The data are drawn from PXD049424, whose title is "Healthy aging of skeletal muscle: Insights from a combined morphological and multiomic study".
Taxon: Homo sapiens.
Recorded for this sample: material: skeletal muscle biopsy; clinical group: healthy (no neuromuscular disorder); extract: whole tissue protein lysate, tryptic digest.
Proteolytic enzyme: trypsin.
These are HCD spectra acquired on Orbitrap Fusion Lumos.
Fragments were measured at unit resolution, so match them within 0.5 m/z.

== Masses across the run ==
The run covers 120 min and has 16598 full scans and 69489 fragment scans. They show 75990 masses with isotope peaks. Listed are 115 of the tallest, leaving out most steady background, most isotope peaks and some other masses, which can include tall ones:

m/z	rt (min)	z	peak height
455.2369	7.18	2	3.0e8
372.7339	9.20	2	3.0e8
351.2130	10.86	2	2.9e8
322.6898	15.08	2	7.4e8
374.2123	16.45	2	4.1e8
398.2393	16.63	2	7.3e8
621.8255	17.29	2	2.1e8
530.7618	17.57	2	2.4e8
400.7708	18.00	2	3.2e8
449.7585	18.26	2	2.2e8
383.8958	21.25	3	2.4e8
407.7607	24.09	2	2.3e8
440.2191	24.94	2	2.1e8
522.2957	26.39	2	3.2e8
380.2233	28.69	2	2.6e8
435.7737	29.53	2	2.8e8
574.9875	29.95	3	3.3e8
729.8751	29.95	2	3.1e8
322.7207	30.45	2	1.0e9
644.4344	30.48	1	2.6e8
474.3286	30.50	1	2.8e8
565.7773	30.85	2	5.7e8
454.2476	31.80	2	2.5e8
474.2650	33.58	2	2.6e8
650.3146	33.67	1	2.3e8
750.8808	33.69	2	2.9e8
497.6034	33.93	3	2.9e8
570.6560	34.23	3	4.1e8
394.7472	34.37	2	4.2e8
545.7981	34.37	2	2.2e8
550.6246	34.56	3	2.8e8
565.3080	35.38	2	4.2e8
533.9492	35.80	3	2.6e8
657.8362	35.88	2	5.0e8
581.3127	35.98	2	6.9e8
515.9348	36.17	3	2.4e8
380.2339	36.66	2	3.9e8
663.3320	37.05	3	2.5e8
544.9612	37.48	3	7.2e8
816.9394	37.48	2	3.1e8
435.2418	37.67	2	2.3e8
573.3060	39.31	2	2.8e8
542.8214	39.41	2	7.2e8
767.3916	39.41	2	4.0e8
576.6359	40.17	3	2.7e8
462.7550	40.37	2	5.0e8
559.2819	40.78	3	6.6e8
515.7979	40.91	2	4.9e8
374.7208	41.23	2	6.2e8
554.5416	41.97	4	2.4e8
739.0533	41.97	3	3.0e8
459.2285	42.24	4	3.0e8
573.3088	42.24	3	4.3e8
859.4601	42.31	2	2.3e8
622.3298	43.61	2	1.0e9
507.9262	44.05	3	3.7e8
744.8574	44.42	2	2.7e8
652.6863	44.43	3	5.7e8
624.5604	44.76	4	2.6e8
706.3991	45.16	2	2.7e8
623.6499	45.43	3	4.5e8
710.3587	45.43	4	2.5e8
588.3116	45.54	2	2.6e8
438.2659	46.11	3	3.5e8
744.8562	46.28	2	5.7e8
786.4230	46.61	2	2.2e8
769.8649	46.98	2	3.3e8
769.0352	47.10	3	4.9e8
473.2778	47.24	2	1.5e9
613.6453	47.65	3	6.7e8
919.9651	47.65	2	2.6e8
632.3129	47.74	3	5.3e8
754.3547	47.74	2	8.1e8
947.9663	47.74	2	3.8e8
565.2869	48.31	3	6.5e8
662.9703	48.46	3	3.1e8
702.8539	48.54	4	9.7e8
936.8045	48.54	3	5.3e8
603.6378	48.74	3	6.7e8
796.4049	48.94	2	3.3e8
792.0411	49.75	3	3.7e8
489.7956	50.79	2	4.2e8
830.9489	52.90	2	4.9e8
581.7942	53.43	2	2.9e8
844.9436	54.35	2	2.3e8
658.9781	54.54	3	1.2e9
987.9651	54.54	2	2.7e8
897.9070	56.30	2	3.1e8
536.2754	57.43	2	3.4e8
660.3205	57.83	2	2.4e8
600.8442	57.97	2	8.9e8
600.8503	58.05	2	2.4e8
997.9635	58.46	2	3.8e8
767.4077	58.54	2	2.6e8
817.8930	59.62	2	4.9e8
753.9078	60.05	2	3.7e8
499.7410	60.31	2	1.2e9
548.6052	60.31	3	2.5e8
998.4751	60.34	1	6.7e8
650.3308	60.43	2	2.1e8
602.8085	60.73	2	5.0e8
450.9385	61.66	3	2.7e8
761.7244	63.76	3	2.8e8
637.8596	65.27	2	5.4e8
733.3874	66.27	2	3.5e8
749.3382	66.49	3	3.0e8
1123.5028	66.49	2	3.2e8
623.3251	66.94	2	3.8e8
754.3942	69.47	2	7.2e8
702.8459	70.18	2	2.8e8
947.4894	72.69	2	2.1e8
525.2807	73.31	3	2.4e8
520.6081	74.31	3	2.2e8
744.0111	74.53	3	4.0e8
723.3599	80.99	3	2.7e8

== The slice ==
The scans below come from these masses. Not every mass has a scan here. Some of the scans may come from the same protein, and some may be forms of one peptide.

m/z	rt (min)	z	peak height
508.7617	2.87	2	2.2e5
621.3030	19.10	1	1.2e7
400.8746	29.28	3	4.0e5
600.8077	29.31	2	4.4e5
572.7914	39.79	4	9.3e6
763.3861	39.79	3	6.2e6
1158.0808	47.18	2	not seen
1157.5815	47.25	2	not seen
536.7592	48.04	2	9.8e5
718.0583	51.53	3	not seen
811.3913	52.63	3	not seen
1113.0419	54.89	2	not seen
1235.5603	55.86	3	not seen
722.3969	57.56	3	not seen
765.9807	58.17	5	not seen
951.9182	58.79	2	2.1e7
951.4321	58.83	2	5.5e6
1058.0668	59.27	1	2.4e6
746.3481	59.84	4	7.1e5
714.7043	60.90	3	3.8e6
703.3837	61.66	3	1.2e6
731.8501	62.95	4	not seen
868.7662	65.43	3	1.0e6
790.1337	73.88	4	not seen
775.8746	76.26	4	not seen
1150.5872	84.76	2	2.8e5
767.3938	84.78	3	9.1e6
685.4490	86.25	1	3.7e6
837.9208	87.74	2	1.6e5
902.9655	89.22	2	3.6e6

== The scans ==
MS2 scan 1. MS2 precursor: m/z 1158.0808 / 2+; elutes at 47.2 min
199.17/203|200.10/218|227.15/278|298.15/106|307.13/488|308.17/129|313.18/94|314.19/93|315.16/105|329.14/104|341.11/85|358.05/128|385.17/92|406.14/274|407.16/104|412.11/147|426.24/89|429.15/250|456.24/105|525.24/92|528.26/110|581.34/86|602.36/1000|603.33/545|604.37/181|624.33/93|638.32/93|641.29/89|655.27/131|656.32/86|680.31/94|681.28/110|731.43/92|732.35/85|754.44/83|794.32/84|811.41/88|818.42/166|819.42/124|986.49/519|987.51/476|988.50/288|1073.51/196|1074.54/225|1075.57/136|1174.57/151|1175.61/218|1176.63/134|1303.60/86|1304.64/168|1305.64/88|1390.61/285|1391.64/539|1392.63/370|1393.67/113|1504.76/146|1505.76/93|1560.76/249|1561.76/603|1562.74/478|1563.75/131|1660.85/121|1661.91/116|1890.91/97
Assignments: nothing assigned
Sequence: not identified

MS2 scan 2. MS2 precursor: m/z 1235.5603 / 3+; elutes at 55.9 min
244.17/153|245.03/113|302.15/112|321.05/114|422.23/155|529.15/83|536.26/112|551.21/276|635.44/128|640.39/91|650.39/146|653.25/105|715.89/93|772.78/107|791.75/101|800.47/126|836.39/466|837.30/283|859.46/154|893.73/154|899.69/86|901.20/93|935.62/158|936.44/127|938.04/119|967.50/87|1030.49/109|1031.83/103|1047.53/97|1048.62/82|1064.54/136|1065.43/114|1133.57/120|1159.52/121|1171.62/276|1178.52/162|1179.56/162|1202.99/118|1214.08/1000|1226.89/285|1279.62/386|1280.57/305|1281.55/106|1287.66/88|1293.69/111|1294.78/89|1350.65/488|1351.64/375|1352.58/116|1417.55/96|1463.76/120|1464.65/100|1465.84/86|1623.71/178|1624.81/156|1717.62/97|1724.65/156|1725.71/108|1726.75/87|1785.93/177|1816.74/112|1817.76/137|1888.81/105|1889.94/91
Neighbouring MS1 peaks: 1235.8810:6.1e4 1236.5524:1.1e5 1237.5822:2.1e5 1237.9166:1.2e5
Assignments: 321.05 [y3+ +SSK]; 422.23 [y4+ +T]; 551.21 [y5+ +E]; 650.39 [y6+ +V]; 836.39 [y8+ +GE]; 1064.54 [y10+ +EV]; 1178.52 [y11+ +N]; 1279.62 [y12+ +T]; 640.39 [y12++]; 1350.65 [y13+ +A]; 1463.76 [y14+ +I]; 1623.71 [y15+ +C(cam)]; 653.25 [b6+]; 800.47 [b7+ +M(ox)]; 1030.49 [b9+ +TE]; 1159.52 [b10+ +E]; 1287.66 [b11+ +Q]; 1717.62 [b15+]; 859.46 [b15++]; 1816.74 [b16+ +V]; 1047.53 [y10-NH3+]; 536.26 [b5-H2O+]; 635.44 [b6-H2O+ or b11-H2O++]; 935.62 [y9+ or y17-H2O++]; 837.30 [y8+ iso1]; 1048.62 [y10-NH3+ iso1]; 1065.43 [y10+ iso1]; 1280.57 [y12+ iso1]; 1351.64 [y13+ iso1]; 1464.65 [y14+ iso1]; 1624.81 [y15+ iso1]; 1817.76 [b16+ iso1]
Sequence: THTLTVM(ox)TEEQEDEGVYTC(cam)IATNEVGEVETSSK picked at isotope +1 [fairly high]
Source protein: Titin (TTN, Q8WZ42)

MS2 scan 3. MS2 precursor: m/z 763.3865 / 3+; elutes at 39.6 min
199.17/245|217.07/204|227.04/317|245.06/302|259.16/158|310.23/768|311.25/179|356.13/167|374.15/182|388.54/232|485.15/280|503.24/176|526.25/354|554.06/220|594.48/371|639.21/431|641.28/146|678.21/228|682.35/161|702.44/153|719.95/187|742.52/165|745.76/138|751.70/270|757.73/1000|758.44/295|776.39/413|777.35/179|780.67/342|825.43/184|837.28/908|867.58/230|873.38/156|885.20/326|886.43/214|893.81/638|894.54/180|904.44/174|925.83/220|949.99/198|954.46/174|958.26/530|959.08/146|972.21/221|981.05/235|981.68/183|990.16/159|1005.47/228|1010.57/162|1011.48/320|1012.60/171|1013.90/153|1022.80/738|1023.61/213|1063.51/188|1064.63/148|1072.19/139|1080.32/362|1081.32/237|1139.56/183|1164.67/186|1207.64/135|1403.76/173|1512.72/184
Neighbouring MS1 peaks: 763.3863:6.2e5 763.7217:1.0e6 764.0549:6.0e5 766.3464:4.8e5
Assignments: 310.23 [y2+ +YK]; 526.25 [y4+ +SE]; 639.21 [y5+ +L]; 776.39 [y6+ +H]; 904.44 [y7+ +Q]; 1005.47 [y8+ +T]; 554.06 [y9++ +T]; 1207.64 [y10+ +T]; 1403.76 [y12+ +PV]; 702.44 [y12++]; 780.67 [y13++ +R]; 837.28 [y14++ +L]; 893.81 [y15++ +L]; 958.26 [y16++ +E]; 1022.80 [y17++ +E]; 682.35 [y17+++]; 1080.32 [y18++ +D]; 245.06 [b2+ +ED]; 374.15 [b3+ +E]; 503.24 [b4+ +E]; 1512.72 [b13+]; 825.43 [b14++ +H]; 925.83 [b16++ +LS]; 990.16 [b17++ +E]; 758.44 [y6-H2O+]; 227.04 [b2-H2O+]; 356.13 [b3-H2O+]; 485.15 [b4-H2O+]; 1164.67 [b10-H2O+]; 981.05 [b17-H2O++]; 217.07 [a2+]; 954.46 [a8+]; 885.20 [b7+ or y15-NH3++]; 757.73 [precursor-H2O+++]; 777.35 [y6+ iso1]
Sequence: EDEELLRPVTTTQHLSEYK [high]
Source protein: Titin (TTN, Q8WZ42)

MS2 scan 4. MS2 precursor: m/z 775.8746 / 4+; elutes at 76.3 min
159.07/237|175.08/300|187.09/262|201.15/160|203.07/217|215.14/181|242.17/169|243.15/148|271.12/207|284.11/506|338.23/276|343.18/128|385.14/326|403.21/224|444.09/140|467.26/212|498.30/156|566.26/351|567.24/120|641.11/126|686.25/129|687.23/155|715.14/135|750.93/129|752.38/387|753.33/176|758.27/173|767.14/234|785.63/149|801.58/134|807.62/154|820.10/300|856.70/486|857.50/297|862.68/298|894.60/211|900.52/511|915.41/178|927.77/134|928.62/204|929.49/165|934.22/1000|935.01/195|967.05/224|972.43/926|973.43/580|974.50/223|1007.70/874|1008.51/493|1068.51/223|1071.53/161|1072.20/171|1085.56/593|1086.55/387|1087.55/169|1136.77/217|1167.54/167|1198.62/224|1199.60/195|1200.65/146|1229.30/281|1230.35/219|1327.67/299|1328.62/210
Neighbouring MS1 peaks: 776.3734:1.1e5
Assignments: 175.08 [y1+ +R]; 338.23 [y2+ +Y]; 467.26 [y3+ +E]; 566.26 [y4+ +V]; 752.38 [y5+ +W]; 915.41 [y6+ +Y]; 972.43 [y7+ +G]; 1085.56 [y8+ +L]; 1198.62 [y9+ +I]; 1327.67 [y10+ +E]; 785.63 [y13++ +GGK]; 894.60 [y15++ +CD]; 1007.70 [y17++ +PE]; 1071.53 [y18++ +K]; 1229.30 [y20++ +WE]; 862.68 [y21+++ +Q]; 900.52 [y22+++ +L]; 934.22 [y23+++ +T]; 967.05 [y24+++ +V]; 203.07 [b2+ +DS]; 403.21 [b4+ +VT]; 1068.51 [y8-NH3+]; 385.14 [b4-H2O+]; 498.30 [b5-H2O+]; 1167.54 [b10-NH3+]; 284.11 [b3-H2O+ or y4++]; 159.07 [imm W]; 567.24 [y4+ iso1]; 753.33 [y5+ iso1]; 973.43 [y7+ iso1]; 1086.55 [y8+ iso1]; 1199.60 [y9+ iso1]; 1328.62 [y10+ iso1]
Sequence: DSVTLQWEKPECDGGKEILGYWVEYR [high]
Source protein: Titin (TTN, Q8WZ42)

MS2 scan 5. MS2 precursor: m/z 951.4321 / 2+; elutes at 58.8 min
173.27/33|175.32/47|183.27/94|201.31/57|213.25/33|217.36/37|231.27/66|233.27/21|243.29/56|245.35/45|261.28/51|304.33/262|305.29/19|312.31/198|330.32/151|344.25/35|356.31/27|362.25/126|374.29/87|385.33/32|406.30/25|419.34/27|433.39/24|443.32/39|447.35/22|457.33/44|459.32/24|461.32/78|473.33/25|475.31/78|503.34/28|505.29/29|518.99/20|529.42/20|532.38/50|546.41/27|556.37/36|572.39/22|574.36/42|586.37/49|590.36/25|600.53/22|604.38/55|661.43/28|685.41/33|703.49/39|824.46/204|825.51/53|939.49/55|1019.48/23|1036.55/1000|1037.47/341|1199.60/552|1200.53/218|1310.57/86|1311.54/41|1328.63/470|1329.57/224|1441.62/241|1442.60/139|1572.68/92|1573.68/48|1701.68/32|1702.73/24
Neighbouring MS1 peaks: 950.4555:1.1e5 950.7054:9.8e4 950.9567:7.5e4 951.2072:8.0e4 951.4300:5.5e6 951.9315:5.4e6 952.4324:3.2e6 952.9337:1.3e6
Assignments: 175.32 [y1+ +R]; 304.33 [y2+ +E]; 419.34 [y3+ +D]; 532.38 [y4+ +L]; 661.43 [y5+ +E]; 824.46 [y6+ +Y]; 939.49 [y7+ +D]; 1036.55 [y8+ +P]; 518.99 [y8++]; 1199.60 [y9+ +Y]; 600.53 [y9++]; 1328.63 [y10+ +E]; 1441.62 [y11+ +L]; 1572.68 [y12+ +M]; 1701.68 [y13+ +E]; 201.31 [b2+ +VT]; 330.32 [b3+ +E]; 461.32 [b4+ +M]; 574.36 [b5+ +L]; 703.49 [b6+ +E]; 1019.48 [y8-NH3+]; 1310.57 [y10-H2O+]; 183.27 [b2-H2O+]; 312.31 [b3-H2O+]; 443.32 [b4-H2O+]; 556.37 [b5-H2O+]; 685.41 [b6-H2O+]; 173.27 [a2+]; 433.39 [a4+]; 546.41 [a5+]; 825.51 [y6+ iso1]; 1037.47 [y8+ iso1]; 1200.53 [y9+ iso1]; 1329.57 [y10+ iso1]; 1442.60 [y11+ iso1]; 1573.68 [y12+ iso1]; 1702.73 [y13+ iso1]
Sequence: VTEMLEYPDYELDER [high]
Source protein: Titin (TTN, Q8WZ42)

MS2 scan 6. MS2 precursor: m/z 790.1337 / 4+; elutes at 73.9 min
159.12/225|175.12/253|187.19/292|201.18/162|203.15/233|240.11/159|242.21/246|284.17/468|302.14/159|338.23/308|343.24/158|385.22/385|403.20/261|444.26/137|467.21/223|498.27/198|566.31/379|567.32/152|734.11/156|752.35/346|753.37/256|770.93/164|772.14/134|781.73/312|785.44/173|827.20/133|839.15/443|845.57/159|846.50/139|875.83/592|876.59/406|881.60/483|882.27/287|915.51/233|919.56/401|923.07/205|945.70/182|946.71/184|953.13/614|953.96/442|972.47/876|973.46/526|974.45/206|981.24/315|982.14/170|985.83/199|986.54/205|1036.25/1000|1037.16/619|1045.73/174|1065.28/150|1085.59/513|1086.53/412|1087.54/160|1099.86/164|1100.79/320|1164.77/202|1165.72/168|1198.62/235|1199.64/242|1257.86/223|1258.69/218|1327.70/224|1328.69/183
Against scan 4, the neutral mass is about 57.04 Da heavier. Recurring here: that scan's y4+, y5+, y6+, y7+, y8+, y9+, y10+ and y13++. Shifted by that mass, divided by the ion's charge: scan 4's y15++ to 923.07, y17++ to 1036.25, y20++ to 1257.86, y21+++ to 881.60, y22+++ to 919.56.
Assignments: 175.12 [y1+ +R]; 338.23 [y2+ +Y]; 467.21 [y3+ +E]; 566.31 [y4+ +V]; 752.35 [y5+ +W]; 915.51 [y6+ +Y]; 972.47 [y7+ +G]; 1085.59 [y8+ +L]; 1198.62 [y9+ +I]; 1327.70 [y10+ +E]; 785.44 [y13++ +GGK]; 923.07 [y15++ +C(cam)D]; 1036.25 [y17++ +PE]; 1164.77 [y19++ +EK]; 1257.86 [y20++ +W]; 839.15 [y20+++]; 881.60 [y21+++ +Q]; 919.56 [y22+++ +L]; 953.13 [y23+++ +T]; 203.15 [b2+ +DS]; 302.14 [b3+ +V]; 403.20 [b4+ +T]; 385.22 [b4-H2O+]; 498.27 [b5-H2O+]; 159.12 [imm W]; 567.32 [y4+ iso1]; 973.46 [y7+ iso1]; 1086.53 [y8+ iso1]; 1328.69 [y10+ iso1]
Sequence: DSVTLQWEKPEC(cam)DGGKEILGYWVEYR [fairly high]
Source protein: Titin (TTN, Q8WZ42)

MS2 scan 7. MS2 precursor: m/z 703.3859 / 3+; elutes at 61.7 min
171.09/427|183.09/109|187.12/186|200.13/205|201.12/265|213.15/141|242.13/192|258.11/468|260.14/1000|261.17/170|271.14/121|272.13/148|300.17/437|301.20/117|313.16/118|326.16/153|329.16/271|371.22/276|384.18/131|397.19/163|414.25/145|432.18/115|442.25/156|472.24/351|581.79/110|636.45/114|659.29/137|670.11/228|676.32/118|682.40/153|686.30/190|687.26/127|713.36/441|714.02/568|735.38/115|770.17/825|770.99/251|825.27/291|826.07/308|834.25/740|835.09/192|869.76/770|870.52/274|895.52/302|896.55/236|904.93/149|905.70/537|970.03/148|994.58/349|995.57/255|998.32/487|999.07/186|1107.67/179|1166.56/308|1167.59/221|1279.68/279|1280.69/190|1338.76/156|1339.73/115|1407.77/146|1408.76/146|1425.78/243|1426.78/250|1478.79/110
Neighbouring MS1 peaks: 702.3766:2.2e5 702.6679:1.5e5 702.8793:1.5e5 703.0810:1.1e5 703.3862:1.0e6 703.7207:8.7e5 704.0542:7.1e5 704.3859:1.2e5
Assignments: 260.14 [y2+ +IK]; 472.24 [y4+ +PD]; 682.40 [y6+ +PL]; 895.52 [y8+ +GR]; 994.58 [y9+ +V]; 1107.67 [y10+ +I]; 1338.76 [y12+ +CQ]; 670.11 [y12++]; 1425.78 [y13+ +S]; 713.36 [y13++]; 770.17 [y14++ +L]; 834.25 [y15++ +Q]; 869.76 [y16++ +A]; 904.93 [y17++ +A]; 998.32 [y19++ +GE]; 171.09 [b2+ +LG]; 300.17 [b3+ +E]; 371.22 [b4+ +A]; 442.25 [b5+ +A]; 1426.78 [b14+]; 714.02 [b14++]; 242.13 [y2-H2O+]; 1407.77 [y13-H2O+]; 272.13 [a3+]; 414.25 [a5+]; 995.57 [y9+ iso1]; 1339.73 [y12+ iso1]; 1408.76 [y13-H2O+ iso1]
Sequence: LGEAAQLSCQIVGRPLPDIK [high]
Source protein: Titin (TTN, Q8WZ42)

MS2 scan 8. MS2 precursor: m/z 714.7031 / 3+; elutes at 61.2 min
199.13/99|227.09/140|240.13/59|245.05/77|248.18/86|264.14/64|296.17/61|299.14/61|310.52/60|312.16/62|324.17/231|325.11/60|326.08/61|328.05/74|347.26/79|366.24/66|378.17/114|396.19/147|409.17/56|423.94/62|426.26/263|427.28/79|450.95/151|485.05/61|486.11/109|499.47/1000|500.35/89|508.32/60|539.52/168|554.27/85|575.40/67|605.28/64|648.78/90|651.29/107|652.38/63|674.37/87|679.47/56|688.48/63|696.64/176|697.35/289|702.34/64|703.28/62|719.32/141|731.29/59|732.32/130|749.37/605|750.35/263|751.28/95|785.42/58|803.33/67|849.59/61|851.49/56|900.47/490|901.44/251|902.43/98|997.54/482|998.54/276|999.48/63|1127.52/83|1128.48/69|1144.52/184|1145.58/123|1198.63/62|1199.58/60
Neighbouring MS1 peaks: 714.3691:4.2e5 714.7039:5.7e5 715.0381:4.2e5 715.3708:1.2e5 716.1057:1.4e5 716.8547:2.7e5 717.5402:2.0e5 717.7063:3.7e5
Assignments: 248.18 [y2+ +TK]; 347.26 [y3+ +V]; 575.40 [y5+ +LD]; 674.37 [y6+ +V]; 803.33 [y7+ +E]; 900.47 [y8+ +P]; 450.95 [y8++]; 997.54 [y9+ +P]; 499.47 [y9++]; 648.78 [y12++ +PSN(deam)]; 697.35 [y13++ +P]; 199.13 [b2+ +TP]; 312.16 [b3+ +L]; 426.26 [b4+ +N]; 749.37 [b7+ +PPE]; 785.42 [y7-H2O+]; 688.48 [y13-H2O++]; 409.17 [b4-NH3+]; 731.29 [b7-H2O+]; 732.32 [b7-NH3+]; 1127.52 [b11-H2O+]; 427.28 [b4+ iso1]; 750.35 [b7+ iso1]; 901.44 [y8+ iso1]
Sequence: TPLNPPEPPSN(deam)PPEVLDVTK [fairly high]
Source protein: Titin (TTN, Q8WZ42)

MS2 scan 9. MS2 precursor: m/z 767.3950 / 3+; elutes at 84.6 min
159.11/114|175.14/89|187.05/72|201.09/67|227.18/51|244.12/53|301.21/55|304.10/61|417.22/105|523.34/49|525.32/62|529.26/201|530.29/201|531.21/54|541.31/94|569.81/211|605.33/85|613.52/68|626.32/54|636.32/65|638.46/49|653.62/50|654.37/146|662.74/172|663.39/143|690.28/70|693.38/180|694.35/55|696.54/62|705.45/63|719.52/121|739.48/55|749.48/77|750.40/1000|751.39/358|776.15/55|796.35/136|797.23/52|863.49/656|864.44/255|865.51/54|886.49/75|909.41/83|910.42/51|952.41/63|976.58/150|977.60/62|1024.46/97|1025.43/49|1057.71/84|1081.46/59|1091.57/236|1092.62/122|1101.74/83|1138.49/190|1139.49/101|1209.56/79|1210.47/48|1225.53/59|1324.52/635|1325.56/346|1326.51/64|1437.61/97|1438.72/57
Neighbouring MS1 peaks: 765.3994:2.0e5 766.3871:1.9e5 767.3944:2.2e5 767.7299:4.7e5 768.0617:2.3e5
Assignments: 175.14 [y1+ +R]; 304.10 [y2+ +E]; 417.22 [y3+ +L]; 530.29 [y4+ +I]; 693.38 [y5+ +Y]; 750.40 [y6+ +G]; 863.49 [y7+ +L]; 976.58 [y8+ +I]; 1091.57 [y9+ +D]; 696.54 [y13++]; 1057.71 [y19++]; 187.05 [b2+ +VS]; 529.26 [b4+ +WR]; 626.32 [b5+ +P]; 909.41 [b8+ +PAD]; 1024.46 [b9+ +D]; 1081.46 [b10+ +G]; 541.31 [b10++]; 1138.49 [b11+ +G]; 569.81 [b11++]; 1209.56 [b12+ +A]; 605.33 [b12++]; 1324.52 [b13+ +D]; 662.74 [b13++]; 1437.61 [b14+ +I]; 719.52 [b14++]; 776.15 [b15++ +L]; 159.11 [imm W]; 531.21 [y4+ iso1]; 694.35 [y5+ iso1]; 751.39 [y6+ iso1]; 864.44 [y7+ iso1]; 910.42 [b8+ iso1]; 977.60 [y8+ iso1]; 1025.43 [b9+ iso1]; 1092.62 [y9+ iso1]; 1139.49 [b11+ iso1]; 1210.47 [b12+ iso1]; 1325.56 [b13+ iso1]; 1438.72 [b14+ iso1]
Sequence: VSWRPPADDGGADILGYILER [high]
Source protein: Titin (TTN, Q8WZ42)

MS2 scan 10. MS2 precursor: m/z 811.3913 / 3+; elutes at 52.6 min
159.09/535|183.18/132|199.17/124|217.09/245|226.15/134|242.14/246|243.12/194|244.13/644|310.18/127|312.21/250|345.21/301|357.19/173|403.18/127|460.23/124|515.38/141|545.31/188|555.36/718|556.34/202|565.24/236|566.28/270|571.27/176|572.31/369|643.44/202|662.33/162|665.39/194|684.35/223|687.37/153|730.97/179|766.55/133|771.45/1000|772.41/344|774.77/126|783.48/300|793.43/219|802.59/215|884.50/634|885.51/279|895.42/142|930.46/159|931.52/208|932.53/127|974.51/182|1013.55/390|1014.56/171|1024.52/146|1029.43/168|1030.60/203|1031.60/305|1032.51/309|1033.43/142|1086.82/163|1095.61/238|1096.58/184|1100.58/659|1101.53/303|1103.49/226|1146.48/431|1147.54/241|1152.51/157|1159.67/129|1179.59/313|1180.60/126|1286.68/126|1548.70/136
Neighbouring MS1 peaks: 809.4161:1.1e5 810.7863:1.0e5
Assignments: 244.13 [y2+ +PK]; 345.21 [y3+ +T]; 555.36 [y5+ +PI]; 684.35 [y6+ +E]; 771.45 [y7+ +S]; 884.50 [y8+ +I]; 1013.55 [y9+ +E]; 1100.58 [y10+ +S]; 1286.68 [y11+ +W]; 1103.49 [y20++]; 460.23 [b4+]; 687.37 [b6+ +NL]; 930.46 [b9+ +GGE]; 1146.48 [b11+ +SE]; 1548.70 [b14+ +WSE]; 774.77 [b14++]; 226.15 [y2-H2O+]; 565.24 [b11-NH3++ or b11-H2O++]; 159.09 [imm W]; 556.34 [y5+ iso1]; 772.41 [y7+ iso1]; 885.51 [y8+ iso1]; 1014.56 [y9+ iso1]; 1101.53 [y10+ iso1]; 1147.54 [b11+ iso1]
Sequence: VKCENLGGESEWSEISEPITPK [high]
Source protein: Titin (TTN, Q8WZ42)

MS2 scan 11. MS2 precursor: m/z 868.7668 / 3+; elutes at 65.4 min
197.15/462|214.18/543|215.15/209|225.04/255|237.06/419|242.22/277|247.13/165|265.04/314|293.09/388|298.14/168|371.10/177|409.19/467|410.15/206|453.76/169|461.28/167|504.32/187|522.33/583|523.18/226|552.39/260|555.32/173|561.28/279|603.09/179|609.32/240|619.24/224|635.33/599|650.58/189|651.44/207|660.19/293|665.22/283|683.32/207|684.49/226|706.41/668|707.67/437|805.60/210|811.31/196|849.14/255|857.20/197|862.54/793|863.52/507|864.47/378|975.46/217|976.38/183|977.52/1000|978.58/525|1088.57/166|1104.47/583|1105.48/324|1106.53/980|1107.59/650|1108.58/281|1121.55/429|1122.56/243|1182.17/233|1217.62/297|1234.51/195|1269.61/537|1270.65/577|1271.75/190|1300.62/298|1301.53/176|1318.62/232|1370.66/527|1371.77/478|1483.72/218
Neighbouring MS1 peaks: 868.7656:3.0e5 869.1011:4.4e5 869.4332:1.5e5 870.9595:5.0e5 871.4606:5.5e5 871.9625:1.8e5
Assignments: 409.19 [y3+ +YVK]; 522.33 [y4+ +L]; 635.33 [y5+ +I]; 706.41 [y6+ +A]; 862.54 [y8+ +GV]; 977.52 [y9+ +D]; 1106.53 [y10+ +E]; 1269.61 [y11+ +Y]; 1370.66 [y12+ +T]; 1483.72 [y13+ +I]; 707.67 [y18+++]; 1182.17 [y20++ +EN]; 242.22 [b2+ +QL]; 371.10 [b3+ +E]; 1121.55 [b9+]; 561.28 [b9++]; 1234.51 [b10+ +I]; 504.32 [y4-H2O+]; 1088.57 [y10-H2O+]; 225.04 [b2-NH3+]; 683.32 [b6-H2O+]; 811.31 [b7-H2O+]; 975.46 [b8-NH3+]; 1104.47 [b9-NH3+]; 1217.62 [b10-NH3+]; 1318.62 [b11-NH3+]; 214.18 [a2+]; 805.60 [y7+ or b13-H2O++]; 523.18 [y4+ iso1]; 863.52 [y8+ iso1]; 978.58 [y9+ iso1]; 1105.48 [b9-NH3+ iso1]; 1107.59 [y10+ iso1]; 1122.56 [b9+ iso1]; 1371.77 [y12+ iso1]
Sequence: QLENSEKYEITYEDGVAILYVK [fairly high]
Source protein: Titin (TTN, Q8WZ42)

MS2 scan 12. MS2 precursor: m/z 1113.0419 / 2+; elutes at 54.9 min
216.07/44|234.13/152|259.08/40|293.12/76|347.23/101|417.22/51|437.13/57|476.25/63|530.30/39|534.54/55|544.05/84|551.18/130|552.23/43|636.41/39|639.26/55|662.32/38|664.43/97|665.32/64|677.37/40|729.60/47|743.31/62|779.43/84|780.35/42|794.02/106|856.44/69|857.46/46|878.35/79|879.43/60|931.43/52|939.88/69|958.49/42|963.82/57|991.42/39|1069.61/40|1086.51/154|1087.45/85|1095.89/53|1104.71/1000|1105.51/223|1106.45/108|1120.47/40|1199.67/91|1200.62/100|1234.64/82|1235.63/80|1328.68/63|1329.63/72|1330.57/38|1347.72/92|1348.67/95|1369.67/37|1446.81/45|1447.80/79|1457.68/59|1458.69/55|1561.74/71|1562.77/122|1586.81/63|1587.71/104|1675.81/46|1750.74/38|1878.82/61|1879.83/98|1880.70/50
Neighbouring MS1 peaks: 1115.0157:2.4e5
Assignments: 234.13 [y2+ +SK]; 347.23 [y3+ +I]; 476.25 [y4+ +E]; 639.26 [y5+ +Y]; 1369.67 [y11+]; 743.31 [b6+]; 856.44 [b7+ +I]; 1086.51 [b9+ +TE]; 544.05 [b9++]; 1199.67 [b10+ +I]; 1328.68 [b11+ +E]; 1457.68 [b12+ +E]; 1586.81 [b13+ +E]; 794.02 [b13++]; 1878.82 [b15+ +YE]; 216.07 [y2-H2O+]; 1069.61 [b9-NH3+]; 857.46 [b7+ iso1]; 1087.45 [b9+ iso1]; 1458.69 [b12+ iso1]
Sequence: QREVTEITEIEEEYEISK [high]
Source protein: Titin (TTN, Q8WZ42)

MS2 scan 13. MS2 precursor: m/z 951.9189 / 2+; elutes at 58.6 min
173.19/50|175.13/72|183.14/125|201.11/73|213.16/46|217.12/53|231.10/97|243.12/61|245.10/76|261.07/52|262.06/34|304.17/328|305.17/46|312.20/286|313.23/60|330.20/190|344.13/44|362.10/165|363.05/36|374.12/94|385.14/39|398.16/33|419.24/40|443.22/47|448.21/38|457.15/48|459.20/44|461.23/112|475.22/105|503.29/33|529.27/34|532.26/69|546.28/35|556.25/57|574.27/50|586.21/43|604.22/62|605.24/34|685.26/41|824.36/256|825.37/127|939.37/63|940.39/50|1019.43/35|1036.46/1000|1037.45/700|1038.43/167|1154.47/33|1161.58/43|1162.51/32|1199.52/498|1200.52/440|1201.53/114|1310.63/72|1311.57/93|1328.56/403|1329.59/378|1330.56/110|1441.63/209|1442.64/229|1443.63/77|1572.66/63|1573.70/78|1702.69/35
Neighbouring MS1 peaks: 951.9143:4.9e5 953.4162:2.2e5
Assignments: 175.13 [y1+ +R]; 304.17 [y2+ +E]; 419.24 [y3+ +D]; 532.26 [y4+ +L]; 824.36 [y6+ +YE]; 939.37 [y7+ +D]; 1036.46 [y8+ +P]; 1199.52 [y9+ +Y]; 1328.56 [y10+ +E]; 1441.63 [y11+ +L]; 1572.66 [y12+ +M]; 201.11 [b2+ +VT]; 330.20 [b3+ +E]; 461.23 [b4+ +M]; 574.27 [b5+ +L]; 1019.43 [y8-NH3+]; 1310.63 [y10-H2O+]; 1311.57 [y10-NH3+]; 183.14 [b2-H2O+]; 312.20 [b3-H2O+]; 443.22 [b4-H2O+]; 556.25 [b5-H2O+]; 685.26 [b6-H2O+]; 173.19 [a2+]; 546.28 [a5+]; 825.37 [y6+ iso1]; 1037.45 [y8+ iso1]; 1200.52 [y9+ iso1]; 1329.59 [y10+ iso1]; 1442.64 [y11+ iso1]
Sequence: VTEMLEYPDYELDER picked at isotope +1 [low]
Source protein: Titin (TTN, Q8WZ42), if the peptide is right

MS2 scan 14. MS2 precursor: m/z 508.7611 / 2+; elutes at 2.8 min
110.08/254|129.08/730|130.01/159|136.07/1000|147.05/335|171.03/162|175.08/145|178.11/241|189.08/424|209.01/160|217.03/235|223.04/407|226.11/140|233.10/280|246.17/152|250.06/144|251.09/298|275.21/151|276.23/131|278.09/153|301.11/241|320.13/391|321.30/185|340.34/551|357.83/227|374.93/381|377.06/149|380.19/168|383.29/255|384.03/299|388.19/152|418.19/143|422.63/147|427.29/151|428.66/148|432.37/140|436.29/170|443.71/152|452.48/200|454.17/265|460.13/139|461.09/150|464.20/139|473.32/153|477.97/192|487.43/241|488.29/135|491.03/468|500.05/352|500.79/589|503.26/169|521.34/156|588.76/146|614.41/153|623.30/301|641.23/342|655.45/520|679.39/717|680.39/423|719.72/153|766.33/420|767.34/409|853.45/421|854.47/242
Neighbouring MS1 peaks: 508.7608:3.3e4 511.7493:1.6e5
Assignments: 147.05 [y1+ +K]; 246.17 [y2+ +V]; 383.29 [y3+ +H]; 454.17 [y4+ +A]; 679.39 [y6+ +PQ]; 340.34 [y6++]; 766.33 [y7+ +S]; 853.45 [y8+ +S]; 251.09 [b2+ +YS]; 129.08 [y1-H2O+]; 233.10 [b2-H2O+]; 320.13 [b3-H2O+]; 223.04 [a2+]; 500.05 [precursor-H2O++]; 110.08 [imm H]; 854.47 [y8+ iso1]
Sequence: YSSPQAHVK [high]
Source protein: Titin (TTN, Q8WZ42)

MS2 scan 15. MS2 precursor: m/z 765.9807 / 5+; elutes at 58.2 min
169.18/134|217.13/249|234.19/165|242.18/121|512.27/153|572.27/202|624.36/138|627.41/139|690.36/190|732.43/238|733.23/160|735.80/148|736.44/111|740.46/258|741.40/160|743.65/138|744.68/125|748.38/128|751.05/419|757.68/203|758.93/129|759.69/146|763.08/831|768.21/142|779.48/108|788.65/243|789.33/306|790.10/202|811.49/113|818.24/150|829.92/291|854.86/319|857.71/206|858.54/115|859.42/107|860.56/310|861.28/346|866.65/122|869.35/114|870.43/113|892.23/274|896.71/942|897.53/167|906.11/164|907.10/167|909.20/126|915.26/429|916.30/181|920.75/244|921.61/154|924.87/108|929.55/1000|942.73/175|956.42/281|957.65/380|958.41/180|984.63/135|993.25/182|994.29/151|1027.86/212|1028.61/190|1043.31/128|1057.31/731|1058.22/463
Assignments: 234.19 [y2+ +SK]; 512.27 [y4+ +FM]; 627.41 [y5+ +D]; 740.46 [y6+ +L]; 869.35 [y7+ +E]; 956.42 [y8+ +S]; 624.36 [y10++ +YK]; 732.43 [y12++ +SE]; 743.65 [b12++]; 892.23 [b15++ +PVT]; 942.73 [b16++ +T]; 993.25 [b17++ +T]; 1057.31 [b18++ +Q]; 751.05 [b19+++ +H]; 860.56 [b22+++ +LSE]; 957.65 [b24+++ +YK]; 217.13 [a2+ or y2-NH3+]; 741.40 [y6+ iso1]
Sequence: IMAEREDEELLRPVTTTQHLSEYKSELDFMSK [high]
Source protein: Titin (TTN, Q8WZ42)

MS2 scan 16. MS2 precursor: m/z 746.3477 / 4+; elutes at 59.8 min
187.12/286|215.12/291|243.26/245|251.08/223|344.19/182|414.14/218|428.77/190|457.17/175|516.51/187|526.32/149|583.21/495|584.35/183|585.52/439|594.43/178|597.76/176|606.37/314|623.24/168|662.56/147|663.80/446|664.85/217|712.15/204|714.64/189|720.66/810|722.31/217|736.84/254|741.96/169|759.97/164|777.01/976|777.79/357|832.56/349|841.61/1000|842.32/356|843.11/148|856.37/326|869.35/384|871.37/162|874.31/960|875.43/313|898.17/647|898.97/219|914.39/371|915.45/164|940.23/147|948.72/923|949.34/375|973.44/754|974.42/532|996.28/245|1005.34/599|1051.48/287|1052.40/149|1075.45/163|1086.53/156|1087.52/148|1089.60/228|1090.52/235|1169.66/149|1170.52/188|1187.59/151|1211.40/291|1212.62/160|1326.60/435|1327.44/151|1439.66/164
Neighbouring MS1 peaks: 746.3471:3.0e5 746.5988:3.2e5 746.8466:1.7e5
Assignments: 583.21 [y5+]; 914.39 [y8+ +TDD]; 1051.48 [y9+ +H]; 526.32 [y9++]; 1211.40 [y10+ +C(cam)]; 606.37 [y10++]; 1326.60 [y11+ +D]; 663.80 [y11++]; 1439.66 [y12+ +L]; 777.01 [y13++ +I]; 841.61 [y14++ +E]; 898.17 [y15++ +L]; 948.72 [y16++ +T]; 1005.34 [y17++ +L]; 251.08 [b2+ +IH]; 414.14 [b3+ +Y]; 874.31 [b8+]; 973.44 [b9+ +V]; 1086.53 [b10+ +L]; 1187.59 [b11+ +T]; 594.43 [b11++]; 856.37 [b8-H2O+]; 1169.66 [b11-H2O+]; 1170.52 [b11-NH3+]; 741.96 [precursor-H2O++++]; 584.35 [y5+ iso1]; 875.43 [b8+ iso1]; 915.45 [y8+ iso1]; 974.42 [b9+ iso1]; 1052.40 [y9+ iso1]; 1327.44 [y11+ iso1]
Sequence: IHYTNTSGVLTLEILDC(cam)HTDDSGTYR picked at isotope +1 [very low]
Source protein: Titin (TTN, Q8WZ42), if the peptide is right

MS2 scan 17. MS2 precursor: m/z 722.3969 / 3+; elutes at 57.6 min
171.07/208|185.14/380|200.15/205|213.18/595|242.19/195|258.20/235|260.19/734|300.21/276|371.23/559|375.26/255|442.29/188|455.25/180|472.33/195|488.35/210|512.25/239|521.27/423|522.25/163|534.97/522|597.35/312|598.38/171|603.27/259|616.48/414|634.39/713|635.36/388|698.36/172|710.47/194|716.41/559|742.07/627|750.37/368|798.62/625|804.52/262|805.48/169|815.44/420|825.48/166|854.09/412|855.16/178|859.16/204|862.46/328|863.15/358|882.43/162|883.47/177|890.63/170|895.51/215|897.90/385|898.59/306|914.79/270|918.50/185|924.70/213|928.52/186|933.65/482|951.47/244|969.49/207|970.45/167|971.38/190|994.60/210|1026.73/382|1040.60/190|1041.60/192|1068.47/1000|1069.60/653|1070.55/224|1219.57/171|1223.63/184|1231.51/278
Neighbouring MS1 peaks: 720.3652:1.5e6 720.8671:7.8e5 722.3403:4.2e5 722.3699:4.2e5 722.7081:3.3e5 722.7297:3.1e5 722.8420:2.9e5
Against scan 7, the neutral mass is about 57.03 Da heavier. Recurring here: that scan's b2+, b3+, b4+, b5+, y2+, y4+, y8+ and y9+. Moved by the same mass, divided by the ion's charge: scan 7's y12++ to 698.36, y13++ to 742.07, y14++ to 798.62, y15++ to 862.46, y16++ to 897.90.
Assignments: 260.19 [y2+ +IK]; 375.26 [y3+ +D]; 472.33 [y4+ +P]; 895.51 [y8+]; 994.60 [y9+ +V]; 698.36 [y12++ +C(cam)QI]; 742.07 [y13++ +S]; 798.62 [y14++ +L]; 862.46 [y15++ +Q]; 897.90 [y16++ +A]; 933.65 [y17++ +A]; 1026.73 [y19++ +GE]; 171.07 [b2+ +LG]; 300.21 [b3+ +E]; 371.23 [b4+ +A]; 442.29 [b5+ +A]; 242.19 [y2-H2O+]; 455.25 [y4-NH3+]; 924.70 [y17-H2O++]; 716.41 [precursor-H2O+++]
Sequence: LGEAAQLSC(cam)QIVGRPLPDIK [high]
Source protein: Titin (TTN, Q8WZ42)

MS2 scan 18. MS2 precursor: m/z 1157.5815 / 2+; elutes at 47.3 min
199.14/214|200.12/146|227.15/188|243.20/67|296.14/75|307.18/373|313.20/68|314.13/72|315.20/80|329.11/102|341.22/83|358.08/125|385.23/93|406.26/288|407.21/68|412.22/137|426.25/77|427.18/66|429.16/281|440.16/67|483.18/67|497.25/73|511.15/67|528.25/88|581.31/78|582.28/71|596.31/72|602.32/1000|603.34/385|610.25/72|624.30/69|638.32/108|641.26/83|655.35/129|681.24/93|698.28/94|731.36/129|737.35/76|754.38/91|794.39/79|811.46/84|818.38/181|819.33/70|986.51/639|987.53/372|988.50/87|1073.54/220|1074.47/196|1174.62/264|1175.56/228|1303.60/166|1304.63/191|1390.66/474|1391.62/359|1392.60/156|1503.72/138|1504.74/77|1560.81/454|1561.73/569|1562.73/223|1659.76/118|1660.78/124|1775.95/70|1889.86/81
Assignments: 307.18 [y2+ +C(cam)K]; 406.26 [y3+ +V]; 602.32 [y5+ +PV]; 731.36 [y6+ +E]; 818.38 [y7+ +S]; 986.51 [y9+ +PA]; 1073.54 [y10+ +S]; 1174.62 [y11+ +T]; 1303.60 [y12+ +E]; 1390.66 [y13+ +S]; 1503.72 [y14+ +L]; 1560.81 [y15+ +G]; 1659.76 [y16+ +V]; 227.15 [b2+ +II]; 426.25 [b4+ +AQ]; 655.35 [b6+ +ND]; 754.38 [b7+ +V]; 811.46 [b8+ +G]; 638.32 [b6-NH3+]; 737.35 [b7-NH3+]; 794.39 [b8-NH3+]; 199.14 [a2+]; 407.21 [y3+ iso1]; 603.34 [y5+ iso1]; 819.33 [y7+ iso1]; 987.53 [y9+ iso1]; 1175.56 [y11+ iso1]; 1391.62 [y13+ iso1]; 1504.74 [y14+ iso1]; 1660.78 [y16+ iso1]
Sequence: IIAQNDVGLSETSPASEPVVC(cam)K [high]
Source protein: Titin (TTN, Q8WZ42)

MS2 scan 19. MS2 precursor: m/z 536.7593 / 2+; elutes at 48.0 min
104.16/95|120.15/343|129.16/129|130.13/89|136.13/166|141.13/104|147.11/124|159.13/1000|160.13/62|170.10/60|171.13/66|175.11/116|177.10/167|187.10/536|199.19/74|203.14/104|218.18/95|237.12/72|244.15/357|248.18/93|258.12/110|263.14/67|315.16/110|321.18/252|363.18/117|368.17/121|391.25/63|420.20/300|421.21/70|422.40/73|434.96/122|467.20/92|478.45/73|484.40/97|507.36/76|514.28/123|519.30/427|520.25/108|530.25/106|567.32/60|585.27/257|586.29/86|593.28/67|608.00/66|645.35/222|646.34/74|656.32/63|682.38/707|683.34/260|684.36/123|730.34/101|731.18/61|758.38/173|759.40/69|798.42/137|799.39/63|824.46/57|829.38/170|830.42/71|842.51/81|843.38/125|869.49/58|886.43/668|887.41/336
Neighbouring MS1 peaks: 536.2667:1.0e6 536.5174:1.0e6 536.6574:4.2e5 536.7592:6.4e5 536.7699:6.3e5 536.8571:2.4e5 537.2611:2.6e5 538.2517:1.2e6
Assignments: 147.11 [y1+ +K]; 218.18 [y2+ +A]; 321.18 [y3+ +C]; 420.20 [y4+ +V]; 519.30 [y5+ +V]; 682.38 [y6+ +Y]; 829.38 [y7+ +F]; 886.43 [y8+ +G]; 187.10 [b2+ +DA]; 244.15 [b3+ +G]; 391.25 [b4+ +F]; 129.16 [y1-H2O+]; 869.49 [y8-NH3+]; 159.13 [a2+]; 363.18 [a4+]; 120.15 [imm F]; 136.13 [imm Y]; 421.21 [y4+ iso1]; 520.25 [y5+ iso1]; 683.34 [y6+ iso1]; 830.42 [y7+ iso1]; 887.41 [y8+ iso1]
Sequence: DAGFYVVCAK [high]
Source protein: Titin (TTN, Q8WZ42)

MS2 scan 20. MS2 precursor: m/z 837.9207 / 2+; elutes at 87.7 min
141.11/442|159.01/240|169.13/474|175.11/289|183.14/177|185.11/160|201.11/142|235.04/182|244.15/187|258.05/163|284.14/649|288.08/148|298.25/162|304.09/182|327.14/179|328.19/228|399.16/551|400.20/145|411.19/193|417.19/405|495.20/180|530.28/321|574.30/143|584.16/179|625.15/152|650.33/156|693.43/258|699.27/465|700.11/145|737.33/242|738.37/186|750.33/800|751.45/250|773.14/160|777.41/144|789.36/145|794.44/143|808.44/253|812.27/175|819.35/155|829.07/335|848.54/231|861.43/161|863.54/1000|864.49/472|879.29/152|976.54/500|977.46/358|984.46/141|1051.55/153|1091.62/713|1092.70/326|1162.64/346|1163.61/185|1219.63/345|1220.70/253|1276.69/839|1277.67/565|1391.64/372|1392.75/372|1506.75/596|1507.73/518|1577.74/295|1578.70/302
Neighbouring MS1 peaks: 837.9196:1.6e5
Against scan 9, this peptide measures about 625.34 Da lighter. Shared peaks include that scan's y2+, y3+, y4+, y5+, y6+, y7+, y8+ and y9+. Shifted by that mass: that scan's b8+ to 284.14 (b3+ here), b9+ to 399.16 (b4+ here), b12+ to 584.16 (b7+ here), b13+ to 699.27 (b8+ here), b14+ to 812.27 (b9+ here).
Assignments: 175.11 [y1+ +R]; 304.09 [y2+ +E]; 417.19 [y3+ +L]; 530.28 [y4+ +I]; 693.43 [y5+ +Y]; 750.33 [y6+ +G]; 863.54 [y7+ +L]; 976.54 [y8+ +I]; 1091.62 [y9+ +D]; 1162.64 [y10+ +A]; 1219.63 [y11+ +G]; 1276.69 [y12+ +G]; 1391.64 [y13+ +D]; 1506.75 [y14+ +D]; 1577.74 [y15+ +A]; 789.36 [y15++]; 169.13 [b2+ +PA]; 284.14 [b3+ +D]; 399.16 [b4+ +D]; 584.16 [b7+ +GGA]; 699.27 [b8+ +D]; 812.27 [b9+ +I]; 495.20 [b6-H2O+]; 141.11 [a2+]; 829.07 [precursor-H2O++]; 700.11 [b8+ iso1]; 751.45 [y6+ iso1]; 864.49 [y7+ iso1]; 977.46 [y8+ iso1]; 1092.70 [y9+ iso1]; 1163.61 [y10+ iso1]; 1220.70 [y11+ iso1]; 1277.67 [y12+ iso1]; 1392.75 [y13+ iso1]; 1507.73 [y14+ iso1]; 1578.70 [y15+ iso1]
Sequence: PADDGGADILGYILER [high]
Source protein: Titin (TTN, Q8WZ42)

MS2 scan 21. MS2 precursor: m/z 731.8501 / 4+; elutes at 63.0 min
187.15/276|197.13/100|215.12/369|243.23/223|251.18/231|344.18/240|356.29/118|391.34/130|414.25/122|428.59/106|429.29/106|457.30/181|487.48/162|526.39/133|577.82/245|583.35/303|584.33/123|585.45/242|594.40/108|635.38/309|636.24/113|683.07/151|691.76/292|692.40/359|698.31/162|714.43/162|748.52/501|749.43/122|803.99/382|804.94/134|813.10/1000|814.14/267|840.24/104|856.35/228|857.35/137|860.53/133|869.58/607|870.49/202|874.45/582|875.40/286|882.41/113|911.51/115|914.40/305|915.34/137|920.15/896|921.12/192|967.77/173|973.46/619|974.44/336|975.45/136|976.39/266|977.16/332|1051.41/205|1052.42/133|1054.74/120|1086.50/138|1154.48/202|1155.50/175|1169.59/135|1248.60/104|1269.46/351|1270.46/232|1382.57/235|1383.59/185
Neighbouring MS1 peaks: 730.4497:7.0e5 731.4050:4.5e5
Assignments: 583.35 [y5+]; 698.31 [y6+ +D]; 914.40 [y8+ +TD]; 1051.41 [y9+ +H]; 526.39 [y9++]; 1154.48 [y10+ +C]; 577.82 [y10++]; 1269.46 [y11+ +D]; 635.38 [y11++]; 1382.57 [y12+ +L]; 691.76 [y12++]; 748.52 [y13++ +I]; 813.10 [y14++ +E]; 869.58 [y15++ +L]; 920.15 [y16++ +T]; 976.39 [y17++ +L]; 1054.74 [y19++ +GV]; 251.18 [b2+ +IH]; 414.25 [b3+ +Y]; 874.45 [b8+]; 973.46 [b9+ +V]; 487.48 [b9++]; 1086.50 [b10+ +L]; 594.40 [b11++ +T]; 860.53 [y15-H2O++]; 856.35 [b8-H2O+]; 1169.59 [b11-H2O+]; 803.99 [y14-H2O++ or y22+++]; 584.33 [y5+ iso1]; 875.40 [b8+ iso1]; 915.34 [y8+ iso1]; 974.44 [b9+ iso1]; 1052.42 [y9+ iso1]; 1155.50 [y10+ iso1]; 1270.46 [y11+ iso1]; 1383.59 [y12+ iso1]
Sequence: IHYTNTSGVLTLEILDCHTDDSGTYR [high]
Source protein: Titin (TTN, Q8WZ42)

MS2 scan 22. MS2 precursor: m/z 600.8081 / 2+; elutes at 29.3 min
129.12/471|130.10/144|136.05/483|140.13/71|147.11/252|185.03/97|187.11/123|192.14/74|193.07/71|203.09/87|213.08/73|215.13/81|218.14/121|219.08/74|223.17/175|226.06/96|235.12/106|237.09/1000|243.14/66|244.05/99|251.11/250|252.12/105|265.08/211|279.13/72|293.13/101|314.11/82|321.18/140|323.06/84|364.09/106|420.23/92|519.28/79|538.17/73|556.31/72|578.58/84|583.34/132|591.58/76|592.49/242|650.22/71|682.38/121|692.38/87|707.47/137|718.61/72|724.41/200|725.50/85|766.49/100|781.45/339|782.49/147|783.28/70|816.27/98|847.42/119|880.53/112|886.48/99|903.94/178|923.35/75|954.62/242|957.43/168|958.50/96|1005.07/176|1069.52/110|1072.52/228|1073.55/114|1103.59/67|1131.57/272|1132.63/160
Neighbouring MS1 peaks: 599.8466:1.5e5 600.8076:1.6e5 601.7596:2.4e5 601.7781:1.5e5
Against scan 19, this peptide measures about 128.10 Da heavier. Recurring here: scan 19's y1+, y2+, y3+, y4+, y6+ and y8+. Moved by the same mass: scan 19's y7+ to 957.43 (y9+ here).
Assignments: 147.11 [y1+ +K]; 218.14 [y2+ +A]; 321.18 [y3+ +C]; 420.23 [y4+ +V]; 682.38 [y6+ +YV]; 886.48 [y8+ +GF]; 957.43 [y9+ +A]; 1072.52 [y10+ +D]; 244.05 [b2+ +KD]; 781.45 [b7+]; 880.53 [b8+ +V]; 129.12 [y1-H2O+]; 226.06 [b2-H2O+]; 136.05 [imm Y]; 782.49 [b7+ iso1]; 958.50 [y9+ iso1]; 1073.55 [y10+ iso1]
Sequence: KDAGFYVVCAK [high]
Source protein: Titin (TTN, Q8WZ42)

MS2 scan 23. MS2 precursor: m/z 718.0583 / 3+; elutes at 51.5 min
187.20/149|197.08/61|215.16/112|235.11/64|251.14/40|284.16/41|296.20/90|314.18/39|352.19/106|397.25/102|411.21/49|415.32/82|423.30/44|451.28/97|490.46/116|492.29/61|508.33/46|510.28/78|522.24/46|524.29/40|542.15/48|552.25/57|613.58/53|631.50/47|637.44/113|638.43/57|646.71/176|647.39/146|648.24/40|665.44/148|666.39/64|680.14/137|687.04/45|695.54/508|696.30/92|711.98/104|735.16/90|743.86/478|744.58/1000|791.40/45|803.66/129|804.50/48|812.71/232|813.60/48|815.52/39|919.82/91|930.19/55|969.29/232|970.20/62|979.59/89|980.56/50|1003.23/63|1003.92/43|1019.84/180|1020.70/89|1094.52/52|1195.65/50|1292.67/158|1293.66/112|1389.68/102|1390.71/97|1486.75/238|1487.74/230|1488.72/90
Assignments: 522.24 [y4+]; 791.40 [y6+ +LR]; 979.59 [y8+ +ST]; 1094.52 [y9+ +D]; 1195.65 [y10+ +T]; 1292.67 [y11+ +P]; 1389.68 [y12+ +P]; 695.54 [y12++]; 1486.75 [y13+ +P]; 743.86 [y13++]; 812.71 [y14++ +H]; 919.82 [y16++ +TL]; 969.29 [y17++ +V]; 1019.84 [y18++ +T]; 680.14 [y18+++]; 215.16 [b2+ +LT]; 314.18 [b3+ +V]; 415.32 [b4+ +T]; 665.44 [b6+ +LH]; 815.52 [b15++]; 1003.23 [b18++ +PMF]; 803.66 [y14-H2O++]; 197.08 [b2-H2O+]; 296.20 [b3-H2O+]; 397.25 [b4-H2O+]; 510.28 [b5-H2O+]; 187.20 [a2+]; 637.44 [a6+]; 490.46 [y8++ or y13-H2O+++]; 646.71 [y11++ or y17+++]; 711.98 [precursor-H2O+++]; 666.39 [b6+ iso1]; 980.56 [y8+ iso1]; 1293.66 [y11+ iso1]; 1390.71 [y12+ iso1]; 1487.74 [y13+ iso1]
Sequence: LTVTLHPPPTDSTLRPMFK picked at isotope +1 [fairly high]
Source protein: Titin (TTN, Q8WZ42)

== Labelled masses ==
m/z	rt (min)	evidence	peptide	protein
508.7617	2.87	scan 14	YSSPQAHVK	TTN
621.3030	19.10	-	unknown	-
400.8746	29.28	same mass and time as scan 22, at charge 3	KDAGFYVVCAK	TTN
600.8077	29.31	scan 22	KDAGFYVVCAK	TTN
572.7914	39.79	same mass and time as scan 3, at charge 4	EDEELLRPVTTTQHLSEYK	TTN
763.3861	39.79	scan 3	EDEELLRPVTTTQHLSEYK	TTN
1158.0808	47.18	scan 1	unknown	-
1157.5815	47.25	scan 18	IIAQNDVGLSETSPASEPVVC(cam)K	TTN
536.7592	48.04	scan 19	DAGFYVVCAK	TTN
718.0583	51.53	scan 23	LTVTLHPPPTDSTLRPMFK picked at isotope +1	TTN
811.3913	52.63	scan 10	VKCENLGGESEWSEISEPITPK	TTN
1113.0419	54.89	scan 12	QREVTEITEIEEEYEISK	TTN
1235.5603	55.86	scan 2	THTLTVM(ox)TEEQEDEGVYTC(cam)IATNEVGEVETSSK picked at isotope +1	TTN
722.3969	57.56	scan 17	LGEAAQLSC(cam)QIVGRPLPDIK	TTN
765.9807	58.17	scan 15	IMAEREDEELLRPVTTTQHLSEYKSELDFMSK	TTN
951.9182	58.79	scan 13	VTEMLEYPDYELDER picked at isotope +1 (uncertain)	TTN, if the peptide is right
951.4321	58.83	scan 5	VTEMLEYPDYELDER	TTN
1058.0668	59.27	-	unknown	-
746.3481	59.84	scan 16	IHYTNTSGVLTLEILDC(cam)HTDDSGTYR picked at isotope +1 (only a guess)	TTN, if the peptide is right
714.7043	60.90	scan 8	TPLNPPEPPSN(deam)PPEVLDVTK	TTN
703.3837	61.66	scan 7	LGEAAQLSCQIVGRPLPDIK	TTN
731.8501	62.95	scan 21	IHYTNTSGVLTLEILDCHTDDSGTYR	TTN
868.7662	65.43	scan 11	QLENSEKYEITYEDGVAILYVK	TTN
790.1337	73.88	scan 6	DSVTLQWEKPEC(cam)DGGKEILGYWVEYR	TTN
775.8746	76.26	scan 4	DSVTLQWEKPECDGGKEILGYWVEYR	TTN
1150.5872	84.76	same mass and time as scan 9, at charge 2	VSWRPPADDGGADILGYILER	TTN
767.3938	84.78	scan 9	VSWRPPADDGGADILGYILER	TTN
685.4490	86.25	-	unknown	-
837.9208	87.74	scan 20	PADDGGADILGYILER	TTN
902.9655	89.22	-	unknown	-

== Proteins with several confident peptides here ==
- Scans 2, 3, 4, 5, 6, 7, 8, 9, 10, 11, 12, 14, 15, 17, 18, 19, 20, 21, 22 and 23: 18 peptides of Titin (TTN, Q8WZ42). These scans cover residues 31054-31068, 31174-31194, 31251-31270, 31331-31352, 31372-31397, 31473-31492, 31514-31546, 31826-31847, 32021-32031, 32535-32556, 32707-32725, 33069-33077, 33123-33154, 33165-33182 and 33347-33372 of its 34350 residues. Scans 13 and 16 may belong here too.